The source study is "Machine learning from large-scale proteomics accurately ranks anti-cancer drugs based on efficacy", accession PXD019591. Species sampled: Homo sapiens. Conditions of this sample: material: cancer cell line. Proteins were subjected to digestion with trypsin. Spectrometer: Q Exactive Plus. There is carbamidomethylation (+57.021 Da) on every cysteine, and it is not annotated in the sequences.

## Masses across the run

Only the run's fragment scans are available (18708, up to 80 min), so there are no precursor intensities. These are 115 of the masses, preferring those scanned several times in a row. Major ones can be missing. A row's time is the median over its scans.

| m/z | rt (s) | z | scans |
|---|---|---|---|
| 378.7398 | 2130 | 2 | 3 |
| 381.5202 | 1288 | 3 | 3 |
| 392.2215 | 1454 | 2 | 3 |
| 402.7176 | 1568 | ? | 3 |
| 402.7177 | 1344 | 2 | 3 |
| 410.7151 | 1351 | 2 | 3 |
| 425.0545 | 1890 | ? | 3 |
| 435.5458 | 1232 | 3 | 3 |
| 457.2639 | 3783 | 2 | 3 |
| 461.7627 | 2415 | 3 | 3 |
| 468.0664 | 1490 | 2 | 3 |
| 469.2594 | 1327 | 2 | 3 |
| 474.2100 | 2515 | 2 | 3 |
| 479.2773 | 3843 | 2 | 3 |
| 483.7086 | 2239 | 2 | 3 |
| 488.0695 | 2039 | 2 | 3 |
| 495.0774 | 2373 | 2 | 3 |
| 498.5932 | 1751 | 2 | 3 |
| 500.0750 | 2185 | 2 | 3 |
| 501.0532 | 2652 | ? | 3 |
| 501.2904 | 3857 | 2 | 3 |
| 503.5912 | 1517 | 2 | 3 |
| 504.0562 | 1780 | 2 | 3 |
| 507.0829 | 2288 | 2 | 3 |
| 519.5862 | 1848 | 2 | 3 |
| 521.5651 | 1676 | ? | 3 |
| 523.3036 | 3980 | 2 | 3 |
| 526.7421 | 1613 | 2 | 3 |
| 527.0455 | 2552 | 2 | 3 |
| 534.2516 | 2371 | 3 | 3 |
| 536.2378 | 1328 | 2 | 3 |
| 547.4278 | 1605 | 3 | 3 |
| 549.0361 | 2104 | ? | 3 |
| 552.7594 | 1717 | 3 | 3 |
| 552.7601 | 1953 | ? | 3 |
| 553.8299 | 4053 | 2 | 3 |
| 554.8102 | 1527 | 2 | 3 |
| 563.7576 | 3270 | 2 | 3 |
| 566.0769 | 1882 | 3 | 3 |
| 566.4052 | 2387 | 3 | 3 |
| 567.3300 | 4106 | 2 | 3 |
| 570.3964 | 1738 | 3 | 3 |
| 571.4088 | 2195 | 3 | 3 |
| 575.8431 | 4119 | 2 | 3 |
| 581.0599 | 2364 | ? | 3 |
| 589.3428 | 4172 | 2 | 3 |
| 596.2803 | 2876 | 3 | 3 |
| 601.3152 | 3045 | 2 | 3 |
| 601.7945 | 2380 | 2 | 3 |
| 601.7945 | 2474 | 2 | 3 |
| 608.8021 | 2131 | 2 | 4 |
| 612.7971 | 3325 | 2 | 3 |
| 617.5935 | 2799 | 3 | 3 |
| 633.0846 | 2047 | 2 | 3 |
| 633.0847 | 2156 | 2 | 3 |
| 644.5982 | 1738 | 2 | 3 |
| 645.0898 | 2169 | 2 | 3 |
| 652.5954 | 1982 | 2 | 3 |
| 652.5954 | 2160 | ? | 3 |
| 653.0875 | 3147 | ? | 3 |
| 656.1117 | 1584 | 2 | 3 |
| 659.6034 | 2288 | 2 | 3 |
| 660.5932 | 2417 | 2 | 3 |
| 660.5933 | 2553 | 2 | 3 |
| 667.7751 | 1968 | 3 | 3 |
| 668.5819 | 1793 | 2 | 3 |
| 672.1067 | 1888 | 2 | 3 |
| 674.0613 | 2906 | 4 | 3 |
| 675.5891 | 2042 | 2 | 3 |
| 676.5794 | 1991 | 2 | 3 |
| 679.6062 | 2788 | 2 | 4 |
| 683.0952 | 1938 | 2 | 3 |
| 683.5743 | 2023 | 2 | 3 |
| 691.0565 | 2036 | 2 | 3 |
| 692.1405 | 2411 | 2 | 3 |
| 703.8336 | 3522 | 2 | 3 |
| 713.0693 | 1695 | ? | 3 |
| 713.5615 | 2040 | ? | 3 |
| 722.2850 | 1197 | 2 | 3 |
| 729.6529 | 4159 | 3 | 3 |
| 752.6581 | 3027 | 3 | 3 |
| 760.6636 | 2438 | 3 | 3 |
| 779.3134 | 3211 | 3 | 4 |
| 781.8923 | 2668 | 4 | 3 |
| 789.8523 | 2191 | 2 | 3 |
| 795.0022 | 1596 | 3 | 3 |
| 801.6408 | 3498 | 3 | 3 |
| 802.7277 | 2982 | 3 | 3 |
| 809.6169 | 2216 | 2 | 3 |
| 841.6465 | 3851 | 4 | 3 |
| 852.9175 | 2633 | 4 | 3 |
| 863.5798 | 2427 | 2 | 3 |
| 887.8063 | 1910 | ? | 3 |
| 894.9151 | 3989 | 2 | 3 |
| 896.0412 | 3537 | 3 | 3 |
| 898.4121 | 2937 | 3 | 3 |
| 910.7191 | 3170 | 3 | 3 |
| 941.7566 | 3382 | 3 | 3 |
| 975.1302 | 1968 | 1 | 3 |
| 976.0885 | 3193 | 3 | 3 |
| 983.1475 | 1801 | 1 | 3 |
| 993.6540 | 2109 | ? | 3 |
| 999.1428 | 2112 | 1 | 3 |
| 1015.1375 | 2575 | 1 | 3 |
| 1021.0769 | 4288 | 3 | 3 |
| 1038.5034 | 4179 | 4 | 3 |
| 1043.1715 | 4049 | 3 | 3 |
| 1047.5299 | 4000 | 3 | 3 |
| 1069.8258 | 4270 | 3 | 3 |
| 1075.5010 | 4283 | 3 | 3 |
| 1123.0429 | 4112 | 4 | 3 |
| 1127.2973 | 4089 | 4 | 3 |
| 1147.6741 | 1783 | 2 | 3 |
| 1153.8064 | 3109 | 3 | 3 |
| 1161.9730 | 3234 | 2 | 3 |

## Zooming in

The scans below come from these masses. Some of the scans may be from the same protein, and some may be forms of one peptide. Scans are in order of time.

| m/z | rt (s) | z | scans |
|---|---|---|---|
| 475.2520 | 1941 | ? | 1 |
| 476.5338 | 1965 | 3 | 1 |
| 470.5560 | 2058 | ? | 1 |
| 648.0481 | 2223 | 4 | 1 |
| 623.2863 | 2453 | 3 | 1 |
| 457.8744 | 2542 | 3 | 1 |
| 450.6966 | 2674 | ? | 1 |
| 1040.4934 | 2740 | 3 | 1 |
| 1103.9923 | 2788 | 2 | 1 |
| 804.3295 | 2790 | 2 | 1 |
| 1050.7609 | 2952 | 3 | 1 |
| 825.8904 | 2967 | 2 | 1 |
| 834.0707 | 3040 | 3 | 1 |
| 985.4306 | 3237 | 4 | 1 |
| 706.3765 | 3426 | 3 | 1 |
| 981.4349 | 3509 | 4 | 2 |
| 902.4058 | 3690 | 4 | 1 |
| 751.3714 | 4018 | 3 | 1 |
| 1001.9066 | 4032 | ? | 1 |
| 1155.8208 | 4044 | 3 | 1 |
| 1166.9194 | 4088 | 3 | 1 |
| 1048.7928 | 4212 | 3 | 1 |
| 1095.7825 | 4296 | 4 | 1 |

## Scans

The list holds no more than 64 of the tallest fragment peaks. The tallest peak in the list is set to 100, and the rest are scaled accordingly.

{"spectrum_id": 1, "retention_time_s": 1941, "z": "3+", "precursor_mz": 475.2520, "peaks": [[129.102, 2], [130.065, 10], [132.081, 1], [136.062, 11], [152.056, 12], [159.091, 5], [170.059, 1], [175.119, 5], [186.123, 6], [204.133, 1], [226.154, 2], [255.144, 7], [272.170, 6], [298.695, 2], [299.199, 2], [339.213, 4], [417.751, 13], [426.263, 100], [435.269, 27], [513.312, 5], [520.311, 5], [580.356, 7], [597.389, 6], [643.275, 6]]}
Call: KASTS[Phospho]AGRITVPR
Posterior probability: 0.35
Runners-up: KAST[Phospho]SAGRITVPR, probability 0.15; KAS[Phospho]TSAGRITVPR, probability 0.10; none of these, probability 0.40
The doubt is over which residue is modified.
Source protein: Transcription initiation factor TFIID subunit 9 (TAF9, Q16594), if the peptide is right
Fragment ions (top candidate): 175.119 -> y1, 272.170 -> y2, 186.123 -> y3++, 435.269 -> y8++, 255.144 -> y2-NH3, 426.263 -> y8-H2O++, 520.311 -> y10-H3PO4++

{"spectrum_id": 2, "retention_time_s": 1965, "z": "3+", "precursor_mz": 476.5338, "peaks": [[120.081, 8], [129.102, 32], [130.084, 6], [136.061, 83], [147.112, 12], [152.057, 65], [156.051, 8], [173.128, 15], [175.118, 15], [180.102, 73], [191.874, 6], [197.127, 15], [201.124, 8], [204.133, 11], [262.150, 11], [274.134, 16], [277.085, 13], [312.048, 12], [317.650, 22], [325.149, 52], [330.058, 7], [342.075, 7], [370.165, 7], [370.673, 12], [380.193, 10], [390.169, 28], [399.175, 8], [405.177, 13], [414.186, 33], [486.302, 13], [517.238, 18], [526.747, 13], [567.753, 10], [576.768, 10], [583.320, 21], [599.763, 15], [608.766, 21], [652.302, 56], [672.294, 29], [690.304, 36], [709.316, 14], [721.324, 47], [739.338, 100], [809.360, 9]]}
Call: unassigned

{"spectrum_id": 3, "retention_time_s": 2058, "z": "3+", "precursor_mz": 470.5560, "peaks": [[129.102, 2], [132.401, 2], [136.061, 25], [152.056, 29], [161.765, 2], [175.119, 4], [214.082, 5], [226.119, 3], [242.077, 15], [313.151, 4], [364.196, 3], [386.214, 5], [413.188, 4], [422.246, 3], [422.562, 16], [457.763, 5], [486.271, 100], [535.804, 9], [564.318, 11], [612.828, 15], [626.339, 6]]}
Call: DS[Phospho]GVGASLTRPNR
Posterior probability: 0.99
Source protein: StAR-related lipid transfer protein 13 (STARD13, Q9Y3M8)
Fragment ions: 175.119 -> y1, 386.214 -> y3, 422.246 -> y7++, 457.763 -> y8++, 486.271 -> y9++, 535.804 -> y10++, 564.318 -> y11++, 626.339 -> y5-NH3, 242.077 -> b3-H3PO4

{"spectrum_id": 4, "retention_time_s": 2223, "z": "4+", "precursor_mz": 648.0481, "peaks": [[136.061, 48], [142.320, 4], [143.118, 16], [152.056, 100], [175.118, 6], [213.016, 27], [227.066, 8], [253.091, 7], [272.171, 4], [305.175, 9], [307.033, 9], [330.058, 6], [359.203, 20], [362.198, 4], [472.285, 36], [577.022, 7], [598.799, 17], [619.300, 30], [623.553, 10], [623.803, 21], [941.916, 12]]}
Call: AVDHEET[Phospho]PVRYSSSEVNHLSPR
Posterior probability: 0.45
Runners-up: AVDHEETPVRYSSS[Phospho]EVNHLSPR, probability 0.15; AVDHEETPVRYSS[Phospho]SEVNHLSPR, probability 0.10; AVDHEETPVRYS[Phospho]SSEVNHLSPR, probability 0.10; none of these, probability 0.20
The doubt is over which residue is modified.
Source protein: Discoidin, CUB and LCCL domain-containing protein 2 (DCBLD2, Q96PD2)
Fragment ions (top candidate): 175.118 -> y1, 272.171 -> y2, 359.203 -> y3, 472.285 -> y4, 305.175 -> y5++, 362.198 -> y6++, 143.118 -> a2, 623.553 -> p-H3PO4++++, 623.803 -> p-H3PO4++++ isotope

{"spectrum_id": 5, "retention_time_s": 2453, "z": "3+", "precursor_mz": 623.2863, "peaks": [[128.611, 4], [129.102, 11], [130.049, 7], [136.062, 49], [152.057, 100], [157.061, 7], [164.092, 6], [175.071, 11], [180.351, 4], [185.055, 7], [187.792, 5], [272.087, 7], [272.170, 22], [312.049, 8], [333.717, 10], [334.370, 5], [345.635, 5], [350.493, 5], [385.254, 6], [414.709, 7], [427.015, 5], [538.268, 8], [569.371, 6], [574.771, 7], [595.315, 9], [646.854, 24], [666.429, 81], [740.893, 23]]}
Call: DSSSTDS[Phospho]ANEKPALIPR
Posterior probability: 0.75
Runners-up: DSSS[Phospho]TDSANEKPALIPR, probability 0.05; none of these, probability 0.20
The doubt is over which residue is modified.
Source protein: SPATS2-like protein (SPATS2L, Q9NUQ6), if the peptide is right
Fragment ions (top candidate): 272.170 -> y2, 385.254 -> y3, 569.371 -> y5, 666.429 -> y6, 333.717 -> y6++, 646.854 -> y12-H3PO4++, 740.893 -> y14-H3PO4++, 185.055 -> b2-H2O, 272.087 -> b3-H2O, 175.071 -> a2

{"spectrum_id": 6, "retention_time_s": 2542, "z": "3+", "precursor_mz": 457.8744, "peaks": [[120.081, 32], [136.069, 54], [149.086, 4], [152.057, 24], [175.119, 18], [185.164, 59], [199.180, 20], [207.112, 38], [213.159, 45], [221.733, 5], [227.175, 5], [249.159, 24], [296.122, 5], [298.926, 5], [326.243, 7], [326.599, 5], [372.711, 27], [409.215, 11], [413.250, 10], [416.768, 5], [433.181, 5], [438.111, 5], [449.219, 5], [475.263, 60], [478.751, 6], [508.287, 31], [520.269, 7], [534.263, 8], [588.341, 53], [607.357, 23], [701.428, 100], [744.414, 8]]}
Call: SFT[Phospho]PDHVVYAR
Posterior probability: 0.95
Runners-up: S[Phospho]FTPDHVVYAR, probability 0.05
The doubt is over which residue is modified.
Source protein: Caveolae-associated protein 1 (CAVIN1, Q6NZI2)
Fragment ions (top candidate): 175.119 -> y1, 409.215 -> y3, 508.287 -> y4, 607.357 -> y5, 744.414 -> y6, 372.711 -> y6++, 478.751 -> y8++, 520.269 -> y9-H3PO4++, 207.112 -> a2, 120.081 -> immonium F

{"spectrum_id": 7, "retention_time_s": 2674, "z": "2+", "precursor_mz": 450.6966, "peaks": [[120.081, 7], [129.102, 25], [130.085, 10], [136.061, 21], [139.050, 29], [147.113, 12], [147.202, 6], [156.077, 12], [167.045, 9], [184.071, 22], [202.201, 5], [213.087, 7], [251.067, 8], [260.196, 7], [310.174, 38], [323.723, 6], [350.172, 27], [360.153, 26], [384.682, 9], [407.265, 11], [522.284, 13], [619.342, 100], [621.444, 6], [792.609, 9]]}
Call: S[Phospho]NPDFLK
Posterior probability: 0.99
Source protein: Myosin phosphatase Rho-interacting protein (MPRIP, Q6WCQ1)
Fragment ions: 147.113 -> y1, 260.196 -> y2, 407.265 -> y3, 522.284 -> y4, 619.342 -> y5, 310.174 -> y5++, 129.102 -> y1-H2O, 130.085 -> y1-NH3, 184.071 -> b2-H3PO4, 213.087 -> int PD, 360.153 -> int PDF, 120.081 -> immonium F

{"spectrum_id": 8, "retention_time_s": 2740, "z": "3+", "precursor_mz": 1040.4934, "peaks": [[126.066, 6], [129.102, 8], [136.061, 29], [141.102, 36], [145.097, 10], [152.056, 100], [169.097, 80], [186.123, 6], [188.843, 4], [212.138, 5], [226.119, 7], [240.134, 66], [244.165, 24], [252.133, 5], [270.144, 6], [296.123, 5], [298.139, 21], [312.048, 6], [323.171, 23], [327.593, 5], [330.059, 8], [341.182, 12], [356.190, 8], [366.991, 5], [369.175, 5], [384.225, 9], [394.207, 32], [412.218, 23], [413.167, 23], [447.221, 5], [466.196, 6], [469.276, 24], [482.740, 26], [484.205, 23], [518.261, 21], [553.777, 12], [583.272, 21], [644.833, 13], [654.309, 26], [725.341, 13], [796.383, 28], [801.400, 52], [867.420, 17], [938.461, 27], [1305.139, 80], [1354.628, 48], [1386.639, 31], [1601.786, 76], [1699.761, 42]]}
Call: TAPAAPAEDAVAAAAAAPSEPSEPSRPS[Phospho]PQPK
Posterior probability: 0.40
Runners-up: TAPAAPAEDAVAAAAAAPSEPSEPS[Phospho]RPSPQPK, probability 0.10; TAPAAPAEDAVAAAAAAPSEPS[Phospho]EPSRPSPQPK, probability 0.10; none of these, probability 0.40
The doubt is over which residue is modified.
Source protein: Pleckstrin homology-like domain family A member 2 (PHLDA2, Q53GA4), if the peptide is right
Fragment ions (top candidate): 244.165 -> y2, 469.276 -> y4, 1386.639 -> y12, 1699.761 -> y15, 1354.628 -> y27++, 270.144 -> b3, 341.182 -> b4, 412.218 -> b5, 129.102 -> y1-H2O, 644.833 -> y12-H3PO4++, 1601.786 -> y15-H3PO4, 801.400 -> y15-H3PO4++, 252.133 -> b3-H2O, 323.171 -> b4-H2O, 394.207 -> b5-H2O, 145.097 -> a2, 384.225 -> a5, 240.134 -> int APA, 298.139 -> int PAE, 369.175 -> int APAE, 413.167 -> int PAED, 484.205 -> int PAEDA, 583.272 -> int PAEDAV

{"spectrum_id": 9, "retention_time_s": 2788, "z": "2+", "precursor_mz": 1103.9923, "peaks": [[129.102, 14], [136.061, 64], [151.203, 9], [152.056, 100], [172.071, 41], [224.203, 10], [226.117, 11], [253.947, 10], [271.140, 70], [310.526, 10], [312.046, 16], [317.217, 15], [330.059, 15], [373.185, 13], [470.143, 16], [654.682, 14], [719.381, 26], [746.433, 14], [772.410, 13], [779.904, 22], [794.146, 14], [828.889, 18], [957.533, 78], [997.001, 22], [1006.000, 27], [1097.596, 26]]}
Call: GNVFSS[Phospho]PTAAGT[Phospho]PNKETAGLK
Posterior probability: 0.65
Runners-up: GNVFS[Phospho]SPTAAGT[Phospho]PNKETAGLK, probability 0.20; none of these, probability 0.15
The doubt is over which residue is modified.
Source protein: Isoform 4 of Caldesmon (CALD1, Q05682-4) (or a close relative)
Fragment ions (top candidate): 317.217 -> y3, 746.433 -> y7, 957.533 -> y9, 172.071 -> b2, 271.140 -> b3, 129.102 -> y1-H2O, 1097.596 -> y11-H3PO4, 719.381 -> y15-H3PO4++

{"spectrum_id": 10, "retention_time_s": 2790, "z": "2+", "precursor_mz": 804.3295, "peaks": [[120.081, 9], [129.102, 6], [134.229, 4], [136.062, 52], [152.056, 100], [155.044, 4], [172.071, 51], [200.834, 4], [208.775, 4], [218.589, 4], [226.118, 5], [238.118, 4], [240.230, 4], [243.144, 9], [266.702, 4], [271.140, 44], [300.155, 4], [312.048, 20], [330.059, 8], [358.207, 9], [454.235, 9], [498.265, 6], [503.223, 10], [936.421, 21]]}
Call: GNVFSS[Phospho]PTAAGT[Phospho]PNK
Posterior probability: 0.75
Runners-up: GNVFS[Phospho]SPTAAGT[Phospho]PNK, probability 0.10
The doubt is over which residue is modified.
Source protein: Isoform 4 of Caldesmon (CALD1, Q05682-4) (or a close relative)
Fragment ions (top candidate): 358.207 -> y3, 936.421 -> y9, 172.071 -> b2, 271.140 -> b3, 129.102 -> y1-H2O, 498.265 -> y5-H3PO4, 503.223 -> y10-H3PO4++, 155.044 -> b2-NH3, 243.144 -> a3, 120.081 -> immonium F

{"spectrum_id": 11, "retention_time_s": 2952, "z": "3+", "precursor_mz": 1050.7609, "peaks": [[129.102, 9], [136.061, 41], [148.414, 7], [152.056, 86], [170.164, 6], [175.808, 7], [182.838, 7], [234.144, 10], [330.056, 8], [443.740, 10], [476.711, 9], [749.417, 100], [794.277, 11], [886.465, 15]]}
Call: KS[Phospho]GVSSDNEDDDDEEDGNYLHPSLFASK
Posterior probability: 0.20
Runners-up: KSGVSS[Phospho]DNEDDDDEEDGNYLHPSLFASK, probability 0.15; KSGVS[Phospho]SDNEDDDDEEDGNYLHPSLFASK, probability 0.15; KSGVSSDNEDDDDEEDGNY[Phospho]LHPSLFASK, probability 0.05; none of these, probability 0.45
The doubt is over which residue is modified.
Source protein: Splicing factor, suppressor of white-apricot homolog (SFSWAP, Q12872), if the peptide is right
Fragment ions (top candidate): 234.144 -> y2, 749.417 -> y7, 886.465 -> y8, 443.740 -> y8++, 129.102 -> y1-H2O

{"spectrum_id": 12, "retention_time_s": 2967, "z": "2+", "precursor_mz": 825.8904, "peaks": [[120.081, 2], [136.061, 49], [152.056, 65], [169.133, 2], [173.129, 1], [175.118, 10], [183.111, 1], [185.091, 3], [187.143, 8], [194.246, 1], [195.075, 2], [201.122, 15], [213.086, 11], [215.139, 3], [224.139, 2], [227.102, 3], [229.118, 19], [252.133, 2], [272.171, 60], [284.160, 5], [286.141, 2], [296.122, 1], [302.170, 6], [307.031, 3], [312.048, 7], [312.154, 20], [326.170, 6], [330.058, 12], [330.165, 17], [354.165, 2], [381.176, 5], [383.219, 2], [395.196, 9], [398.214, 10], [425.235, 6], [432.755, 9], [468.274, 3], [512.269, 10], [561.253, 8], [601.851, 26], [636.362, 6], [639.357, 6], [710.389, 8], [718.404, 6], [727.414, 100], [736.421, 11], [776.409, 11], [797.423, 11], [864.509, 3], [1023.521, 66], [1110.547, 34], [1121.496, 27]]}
Call: VETLSPESALQGS[Phospho]PR
Posterior probability: 0.99
Source protein: Forkhead box protein C2 (FOXC2, Q99958)
Fragment ions: 175.118 -> y1, 272.171 -> y2, 1121.496 -> y10, 561.253 -> y10++, 229.118 -> b2, 330.165 -> b3, 398.214 -> y4-H3PO4, 639.357 -> y6-H3PO4, 710.389 -> y7-H3PO4, 797.423 -> y8-H3PO4, 1023.521 -> y10-H3PO4, 1110.547 -> y11-H3PO4, 312.154 -> b3-H2O, 425.235 -> b4-H2O, 512.269 -> b5-H2O, 201.122 -> a2, 302.170 -> a3, 185.091 -> int SP, 187.143 -> int TL-CO, 215.139 -> int TL, 227.102 -> int PE

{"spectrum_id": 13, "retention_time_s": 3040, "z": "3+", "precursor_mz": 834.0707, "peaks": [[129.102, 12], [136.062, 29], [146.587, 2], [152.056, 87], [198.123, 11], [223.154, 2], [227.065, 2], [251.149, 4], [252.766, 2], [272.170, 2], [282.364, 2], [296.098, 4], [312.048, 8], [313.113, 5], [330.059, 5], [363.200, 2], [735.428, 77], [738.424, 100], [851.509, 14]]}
Call: LHQLRS[Phospho]WGAPEGESHQRYLR
Posterior probability: 0.20
Runners-up: LHQLRSWGAPEGES[Phospho]HQRYLR, probability 0.20; LHQLRSWGAPEGESHQRY[Phospho]LR, probability 0.20; none of these, probability 0.40
The doubt is over which residue is modified.
Source protein: Chromatin-remodeling ATPase INO80 (INO80, Q9ULG1), if the peptide is right
Fragment ions (top candidate): 735.428 -> y5, 251.149 -> b2, 223.154 -> a2

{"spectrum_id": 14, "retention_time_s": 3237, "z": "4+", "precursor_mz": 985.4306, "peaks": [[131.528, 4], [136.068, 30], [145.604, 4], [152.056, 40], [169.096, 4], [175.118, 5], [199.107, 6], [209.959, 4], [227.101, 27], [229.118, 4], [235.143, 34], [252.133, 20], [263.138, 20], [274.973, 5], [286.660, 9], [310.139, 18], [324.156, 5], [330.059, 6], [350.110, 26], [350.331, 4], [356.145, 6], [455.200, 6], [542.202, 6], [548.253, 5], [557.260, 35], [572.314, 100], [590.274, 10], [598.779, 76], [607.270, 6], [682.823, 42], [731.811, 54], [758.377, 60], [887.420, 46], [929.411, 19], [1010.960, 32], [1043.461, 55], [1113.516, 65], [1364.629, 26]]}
Call: YVEPPEM[Oxidation]IGPMRPEQFSDEVEPAT[Phospho]PEEGEPATQR
Posterior probability: 0.30
Runners-up: YVEPPEMIGPM[Oxidation]RPEQFSDEVEPAT[Phospho]PEEGEPATQR, probability 0.30; none of these, probability 0.40
The doubt is over which residue is modified.
Source protein: G antigen 13 (GAGE13, Q4V321) (or a close relative), if the peptide is right
Fragment ions (top candidate): 175.118 -> y1, 572.314 -> y5, 286.660 -> y5++, 758.377 -> y7, 887.420 -> y8, 1113.516 -> y10, 557.260 -> y10++, 731.811 -> y13++, 263.138 -> b2, 548.253 -> y10-H2O++, 598.779 -> y11-H3PO4++, 1364.629 -> y13-H3PO4, 682.823 -> y13-H3PO4++, 235.143 -> a2, 169.096 -> int PA, 199.107 -> int EP-CO, 227.101 -> int EP, 229.118 -> int VE, 324.156 -> int EPP, 350.110 -> int PAT[Phospho], 356.145 -> int PEE

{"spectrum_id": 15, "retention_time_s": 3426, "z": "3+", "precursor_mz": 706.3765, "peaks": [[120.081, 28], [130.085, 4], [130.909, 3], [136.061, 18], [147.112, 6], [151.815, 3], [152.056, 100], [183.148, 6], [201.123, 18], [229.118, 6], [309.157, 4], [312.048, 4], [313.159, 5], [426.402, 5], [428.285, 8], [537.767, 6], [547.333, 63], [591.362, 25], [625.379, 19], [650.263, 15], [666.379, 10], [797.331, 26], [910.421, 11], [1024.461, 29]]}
Call: RSS[Phospho]PAAFINPPIGTVTPALK
Posterior probability: 0.75
Runners-up: RS[Phospho]SPAAFINPPIGTVTPALK, probability 0.15
The doubt is over which residue is modified.
Source protein: Polymerase delta-interacting protein 3 (POLDIP3, Q9BY77)
Fragment ions (top candidate): 147.112 -> y1, 428.285 -> y4, 547.333 -> y11++, 650.263 -> b6, 797.331 -> b7, 910.421 -> b8, 1024.461 -> b9, 130.085 -> y1-NH3, 313.159 -> b3-H3PO4, 201.123 -> int TV, 309.157 -> int NPP, 120.081 -> immonium F

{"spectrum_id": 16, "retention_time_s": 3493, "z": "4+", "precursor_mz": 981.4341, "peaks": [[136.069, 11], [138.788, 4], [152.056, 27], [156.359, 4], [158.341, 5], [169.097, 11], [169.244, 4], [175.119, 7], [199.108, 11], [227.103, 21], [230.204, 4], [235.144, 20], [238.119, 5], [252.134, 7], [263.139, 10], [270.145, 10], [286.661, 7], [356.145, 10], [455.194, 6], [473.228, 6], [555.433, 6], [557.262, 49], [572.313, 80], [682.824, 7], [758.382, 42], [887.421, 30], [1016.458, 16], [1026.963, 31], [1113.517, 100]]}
Call: YVEPPEMIGPMRPEQFSDEVEPAT[Phospho]PEEGEPATQR
Posterior probability: 0.70
Runners-up: YVEPPEMIGPMRPEQFS[Phospho]DEVEPATPEEGEPATQR, probability 0.20
The doubt is over which residue is modified.
Source protein: G antigen 13 (GAGE13, Q4V321) (or a close relative)
Fragment ions (top candidate): 175.119 -> y1, 572.313 -> y5, 286.661 -> y5++, 758.382 -> y7, 887.421 -> y8, 557.262 -> y10++, 263.139 -> b2, 682.824 -> y13-H3PO4++, 235.144 -> a2, 169.097 -> int PA, 199.108 -> int EP-CO, 227.103 -> int EP, 252.134 -> int PAT-H2O, 270.145 -> int PAT, 356.145 -> int PEE, 455.194 -> int PPEM

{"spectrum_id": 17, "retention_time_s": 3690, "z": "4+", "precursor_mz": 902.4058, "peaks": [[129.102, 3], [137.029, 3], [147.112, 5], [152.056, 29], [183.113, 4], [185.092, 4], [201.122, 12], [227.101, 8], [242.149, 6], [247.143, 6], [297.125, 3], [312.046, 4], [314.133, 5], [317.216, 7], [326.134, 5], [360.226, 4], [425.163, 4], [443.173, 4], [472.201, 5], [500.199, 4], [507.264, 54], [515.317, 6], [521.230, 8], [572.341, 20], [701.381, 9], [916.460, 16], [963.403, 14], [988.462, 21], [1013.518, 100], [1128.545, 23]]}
Call: EVDPS[Phospho]TGELQSLQMPESEGPSSLDPSQEGPTGLK
Posterior probability: 0.15
Runners-up: EVDPSTGELQS[Phospho]LQMPESEGPSSLDPSQEGPTGLK, probability 0.10; EVDPSTGELQSLQMPES[Phospho]EGPSSLDPSQEGPTGLK, probability 0.10; EVDPSTGELQSLQMPESEGPS[Phospho]SLDPSQEGPTGLK, probability 0.10; none of these, probability 0.55
The doubt is over which residue is modified.
Source protein: Sequestosome-1 (SQSTM1, Q13501), if the peptide is right
Fragment ions (top candidate): 147.112 -> y1, 317.216 -> y3, 515.317 -> y5, 572.341 -> y6, 701.381 -> y7, 916.460 -> y9, 1013.518 -> y10, 507.264 -> y10++, 1128.545 -> y11, 129.102 -> y1-H2O, 326.134 -> b3-H2O, 201.122 -> a2, 185.092 -> int PS, 227.101 -> int PE, 242.149 -> int LQ, 314.133 -> int PES, 443.173 -> int PESE, 500.199 -> int PESEG

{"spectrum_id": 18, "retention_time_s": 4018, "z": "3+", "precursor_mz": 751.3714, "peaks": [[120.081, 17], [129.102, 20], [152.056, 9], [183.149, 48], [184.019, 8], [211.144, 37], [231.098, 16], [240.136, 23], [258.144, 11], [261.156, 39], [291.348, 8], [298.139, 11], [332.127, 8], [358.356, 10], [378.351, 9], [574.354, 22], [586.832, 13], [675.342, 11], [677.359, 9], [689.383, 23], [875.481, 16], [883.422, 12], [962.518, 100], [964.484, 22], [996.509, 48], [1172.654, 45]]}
Call: VAS[Phospho]PGSTIDTAPLSSVDSLINK
Posterior probability: 0.30
Runners-up: VASPGS[Phospho]TIDTAPLSSVDSLINK, probability 0.30; VASPGST[Phospho]IDTAPLSSVDSLINK, probability 0.20; VASPGSTIDT[Phospho]APLSSVDSLINK, probability 0.10
The doubt is over which residue is modified.
Source protein: Cingulin (CGN, Q9P2M7)
Fragment ions (top candidate): 261.156 -> y2, 574.354 -> y5, 689.383 -> y6, 875.481 -> y8, 962.518 -> y9, 1172.654 -> y11, 586.832 -> y11++, 129.102 -> y1-H2O, 240.136 -> b3-H3PO4, 183.149 -> int PL-CO, 211.144 -> int PL

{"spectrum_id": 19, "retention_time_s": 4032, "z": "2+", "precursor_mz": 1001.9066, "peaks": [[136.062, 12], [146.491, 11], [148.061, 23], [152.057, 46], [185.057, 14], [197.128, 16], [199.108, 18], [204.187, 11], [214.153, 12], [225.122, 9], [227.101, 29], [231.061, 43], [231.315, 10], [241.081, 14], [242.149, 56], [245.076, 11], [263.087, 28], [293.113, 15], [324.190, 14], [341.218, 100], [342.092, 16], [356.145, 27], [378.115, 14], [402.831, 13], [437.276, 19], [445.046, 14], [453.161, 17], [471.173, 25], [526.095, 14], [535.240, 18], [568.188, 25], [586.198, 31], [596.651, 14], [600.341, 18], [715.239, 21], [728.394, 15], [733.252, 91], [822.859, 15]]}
Call: QLVIYEEIS[Phospho]DPEEDDE
Posterior probability: 0.90
Source protein: Protein SSX1 (SSX1, Q16384) (or a close relative)
Fragment ions: 148.061 -> y1, 263.087 -> y2, 378.115 -> y3, 733.252 -> y6, 242.149 -> b2, 341.218 -> b3, 245.076 -> y2-H2O, 715.239 -> y6-H2O, 225.122 -> b2-NH3, 324.190 -> b3-NH3, 437.276 -> b4-NH3, 600.341 -> b5-NH3, 728.394 -> b6-H2O, 214.153 -> a2, 199.108 -> int PE-CO, 227.101 -> int PE, 231.061 -> int DD, 293.113 -> int YE, 356.145 -> int PEE, 471.173 -> int DPEE, 535.240 -> int IYEE, 586.198 -> int PEEDD

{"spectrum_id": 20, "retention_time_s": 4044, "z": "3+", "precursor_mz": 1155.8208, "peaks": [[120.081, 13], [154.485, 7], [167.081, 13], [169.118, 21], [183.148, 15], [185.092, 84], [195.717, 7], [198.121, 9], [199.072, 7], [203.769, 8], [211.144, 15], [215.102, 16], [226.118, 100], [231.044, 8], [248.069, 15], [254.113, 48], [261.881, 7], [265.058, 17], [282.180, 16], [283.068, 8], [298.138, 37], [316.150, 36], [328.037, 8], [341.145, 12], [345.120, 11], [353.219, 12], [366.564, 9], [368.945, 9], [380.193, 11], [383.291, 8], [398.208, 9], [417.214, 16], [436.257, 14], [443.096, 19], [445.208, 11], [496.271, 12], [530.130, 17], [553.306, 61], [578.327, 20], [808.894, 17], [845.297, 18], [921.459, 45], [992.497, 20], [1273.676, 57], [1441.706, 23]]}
Call: VDTFPQPLAAPQCHTLLAPEMEDNEMSCS[Phospho]P
Posterior probability: 0.60
Runners-up: none of these, probability 0.40
Source protein: tRNA (cytidine(32)/guanosine(34)-2'-O)-methyltransferase (FTSJ1, Q9UET6), if the peptide is right
Fragment ions: 283.068 -> y2, 443.096 -> y3, 530.130 -> y4, 215.102 -> b2, 316.150 -> b3, 185.092 -> y2-H3PO4, 265.058 -> y2-H2O, 345.120 -> y3-H3PO4, 298.138 -> b3-H2O, 445.208 -> b4-H2O, 282.180 -> int PLA, 353.219 -> int PLAA, 436.257 -> int PQPL, 578.327 -> int PQPLAA, 120.081 -> immonium F

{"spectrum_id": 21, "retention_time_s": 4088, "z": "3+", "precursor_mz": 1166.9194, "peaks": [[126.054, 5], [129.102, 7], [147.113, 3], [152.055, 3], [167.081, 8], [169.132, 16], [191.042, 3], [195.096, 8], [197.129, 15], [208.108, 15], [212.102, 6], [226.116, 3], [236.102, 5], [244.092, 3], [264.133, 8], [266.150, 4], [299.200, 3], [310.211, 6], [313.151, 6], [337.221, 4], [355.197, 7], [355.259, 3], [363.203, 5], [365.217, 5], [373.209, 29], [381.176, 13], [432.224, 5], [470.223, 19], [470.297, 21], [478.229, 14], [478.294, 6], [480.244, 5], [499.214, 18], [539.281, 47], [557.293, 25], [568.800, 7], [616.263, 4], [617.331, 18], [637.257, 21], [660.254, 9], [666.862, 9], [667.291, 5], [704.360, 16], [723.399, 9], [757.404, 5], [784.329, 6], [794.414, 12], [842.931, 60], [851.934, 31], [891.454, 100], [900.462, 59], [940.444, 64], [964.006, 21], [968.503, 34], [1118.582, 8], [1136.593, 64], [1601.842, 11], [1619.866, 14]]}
Call: KILDPNTGEPAPVLSSPPPADVSTFLAFPS[Phospho]PEK
Posterior probability: 0.85
Runners-up: none of these, probability 0.15
Source protein: Ran GTPase-activating protein 1 (RANGAP1, P46060)
Fragment ions: 147.113 -> y1, 373.209 -> y3, 637.257 -> y5, 784.329 -> y6, 940.444 -> y17++, 470.297 -> b4, 968.503 -> b9, 1136.593 -> b11, 568.800 -> b11++, 617.331 -> b12++, 666.862 -> b13++, 723.399 -> b14++, 1619.866 -> b16, 129.102 -> y1-H2O, 355.197 -> y3-H2O, 539.281 -> y5-H3PO4, 794.414 -> y15-H3PO4++, 842.931 -> y16-H3PO4++, 891.454 -> y17-H3PO4++, 169.132 -> b3-H2O++, 1118.582 -> b11-H2O, 1601.842 -> b16-H2O, 197.129 -> int PV, 212.102 -> int PN, 266.150 -> int PAP, 310.211 -> int PVL, 313.151 -> int PNT, 363.203 -> int PPPA, 365.217 -> int PAPV, 381.176 -> int PPAD, 470.223 -> int PADVS, 478.229 -> int PPPAD, 480.244 -> int PPADV, 499.214 -> int PNTGE

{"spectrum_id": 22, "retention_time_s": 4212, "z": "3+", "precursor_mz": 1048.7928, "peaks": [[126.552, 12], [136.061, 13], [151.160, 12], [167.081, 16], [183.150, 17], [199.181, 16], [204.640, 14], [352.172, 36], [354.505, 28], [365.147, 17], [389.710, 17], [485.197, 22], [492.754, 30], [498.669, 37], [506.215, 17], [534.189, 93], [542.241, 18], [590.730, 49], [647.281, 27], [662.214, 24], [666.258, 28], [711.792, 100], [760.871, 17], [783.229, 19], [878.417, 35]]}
Call: RGS[Phospho]S[Phospho]PDVHALLEITEESDAVLVDKSDSD
Posterior probability: 0.90
Source protein: Caveolae-associated protein 1 (CAVIN1, Q6NZI2)
Fragment ions: 666.258 -> y6, 878.417 -> y8, 498.669 -> b8++, 534.189 -> b9++, 590.730 -> b10++, 647.281 -> b11++, 711.792 -> b12++, 485.197 -> b9-H3PO4++

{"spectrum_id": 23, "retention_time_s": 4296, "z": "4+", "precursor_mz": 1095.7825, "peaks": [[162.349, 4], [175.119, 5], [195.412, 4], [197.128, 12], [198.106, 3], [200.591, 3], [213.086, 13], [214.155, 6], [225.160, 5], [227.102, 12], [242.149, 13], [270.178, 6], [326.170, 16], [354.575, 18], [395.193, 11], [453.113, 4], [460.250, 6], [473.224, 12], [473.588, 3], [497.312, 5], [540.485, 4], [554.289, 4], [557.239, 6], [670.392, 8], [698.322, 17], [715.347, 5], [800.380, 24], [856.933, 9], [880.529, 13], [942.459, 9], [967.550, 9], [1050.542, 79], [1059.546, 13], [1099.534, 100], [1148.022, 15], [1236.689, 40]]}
Call: QLTACPELPHNVQEILGLAPPAEPHS[Phospho]PS[Phospho]PTASPLPLSPTR
Posterior probability: 0.45
Runners-up: none of these, probability 0.55
Source protein: TBC1 domain family member 17 (TBC1D17, Q9HA65), if the peptide is right
Fragment ions: 175.119 -> y1, 460.250 -> y4, 670.392 -> y6, 880.529 -> y8, 967.550 -> y9, 1236.689 -> y12, 242.149 -> b2, 1099.534 -> y21-H3PO4++, 326.170 -> b3-NH3, 557.239 -> b5-NH3, 800.380 -> b14-H2O++, 856.933 -> b15-H2O++, 942.459 -> b17-NH3++, 214.155 -> a2, 227.102 -> int PE, 395.193 -> int PPAE

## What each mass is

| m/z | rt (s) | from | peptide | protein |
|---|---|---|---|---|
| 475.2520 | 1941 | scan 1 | KASTS[Phospho]AGRITVPR (only a guess) | TAF9, if the peptide is right |
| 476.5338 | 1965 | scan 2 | unknown | - |
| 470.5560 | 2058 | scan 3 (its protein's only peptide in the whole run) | DS[Phospho]GVGASLTRPNR | STARD13 (rests on one peptide) |
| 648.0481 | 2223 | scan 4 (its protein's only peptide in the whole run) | AVDHEET[Phospho]PVRYSSSEVNHLSPR (site uncertain) | DCBLD2 (rests on one peptide) |
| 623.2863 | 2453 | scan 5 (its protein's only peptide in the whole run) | DSSSTDS[Phospho]ANEKPALIPR (uncertain) | SPATS2L, if the peptide is right (rests on one peptide) |
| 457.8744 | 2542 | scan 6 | SFT[Phospho]PDHVVYAR (site uncertain) | CAVIN1 |
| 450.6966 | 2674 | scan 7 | S[Phospho]NPDFLK | MPRIP |
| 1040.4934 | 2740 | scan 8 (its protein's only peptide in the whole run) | TAPAAPAEDAVAAAAAAPSEPSEPSRPS[Phospho]PQPK (only a guess) | PHLDA2, if the peptide is right (rests on one peptide) |
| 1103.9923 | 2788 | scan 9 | GNVFSS[Phospho]PTAAGT[Phospho]PNKETAGLK (site uncertain) | CALD1 (or a close relative) |
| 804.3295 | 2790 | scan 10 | GNVFSS[Phospho]PTAAGT[Phospho]PNK (site uncertain) | CALD1 (or a close relative) |
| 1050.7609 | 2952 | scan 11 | KS[Phospho]GVSSDNEDDDDEEDGNYLHPSLFASK (only a guess) | SFSWAP, if the peptide is right |
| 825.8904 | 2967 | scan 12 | VETLSPESALQGS[Phospho]PR | FOXC2 |
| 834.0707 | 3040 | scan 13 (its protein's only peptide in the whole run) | LHQLRS[Phospho]WGAPEGESHQRYLR (only a guess) | INO80, if the peptide is right (rests on one peptide) |
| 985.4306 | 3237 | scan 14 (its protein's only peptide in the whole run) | YVEPPEM[Oxidation]IGPMRPEQFSDEVEPAT[Phospho]PEEGEPATQR (only a guess) | GAGE13 (or a close relative), if the peptide is right (rests on one peptide) |
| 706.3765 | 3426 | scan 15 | RSS[Phospho]PAAFINPPIGTVTPALK (site uncertain) | POLDIP3 |
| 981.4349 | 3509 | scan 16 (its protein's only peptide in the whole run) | YVEPPEMIGPMRPEQFSDEVEPAT[Phospho]PEEGEPATQR (site uncertain) | GAGE13 (or a close relative) (rests on one peptide) |
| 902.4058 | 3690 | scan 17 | EVDPS[Phospho]TGELQSLQMPESEGPSSLDPSQEGPTGLK (only a guess) | SQSTM1, if the peptide is right |
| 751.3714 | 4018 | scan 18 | VAS[Phospho]PGSTIDTAPLSSVDSLINK (site uncertain) | CGN |
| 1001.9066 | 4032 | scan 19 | QLVIYEEIS[Phospho]DPEEDDE | SSX1 (or a close relative) |
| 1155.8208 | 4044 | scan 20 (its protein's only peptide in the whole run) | VDTFPQPLAAPQCHTLLAPEMEDNEMSCS[Phospho]P (uncertain) | FTSJ1, if the peptide is right (rests on one peptide) |
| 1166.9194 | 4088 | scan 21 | KILDPNTGEPAPVLSSPPPADVSTFLAFPS[Phospho]PEK | RANGAP1 |
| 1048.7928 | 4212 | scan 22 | RGS[Phospho]S[Phospho]PDVHALLEITEESDAVLVDKSDSD | CAVIN1 |
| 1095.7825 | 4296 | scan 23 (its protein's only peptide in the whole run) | QLTACPELPHNVQEILGLAPPAEPHS[Phospho]PS[Phospho]PTASPLPLSPTR (only a guess) | TBC1D17, if the peptide is right (rests on one peptide) |

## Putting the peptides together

- Scans 6 and 22: 2 peptides of Caveolae-associated protein 1 (CAVIN1, Q6NZI2). These scans cover residues 300-310 and 363-390 of its 390 residues.
- Scans 9 and 10: 2 peptides of Isoform 4 of Caldesmon (CALD1, Q05682-4). These scans cover residues 464-484 of its 538 residues. Each could also come from a close relative.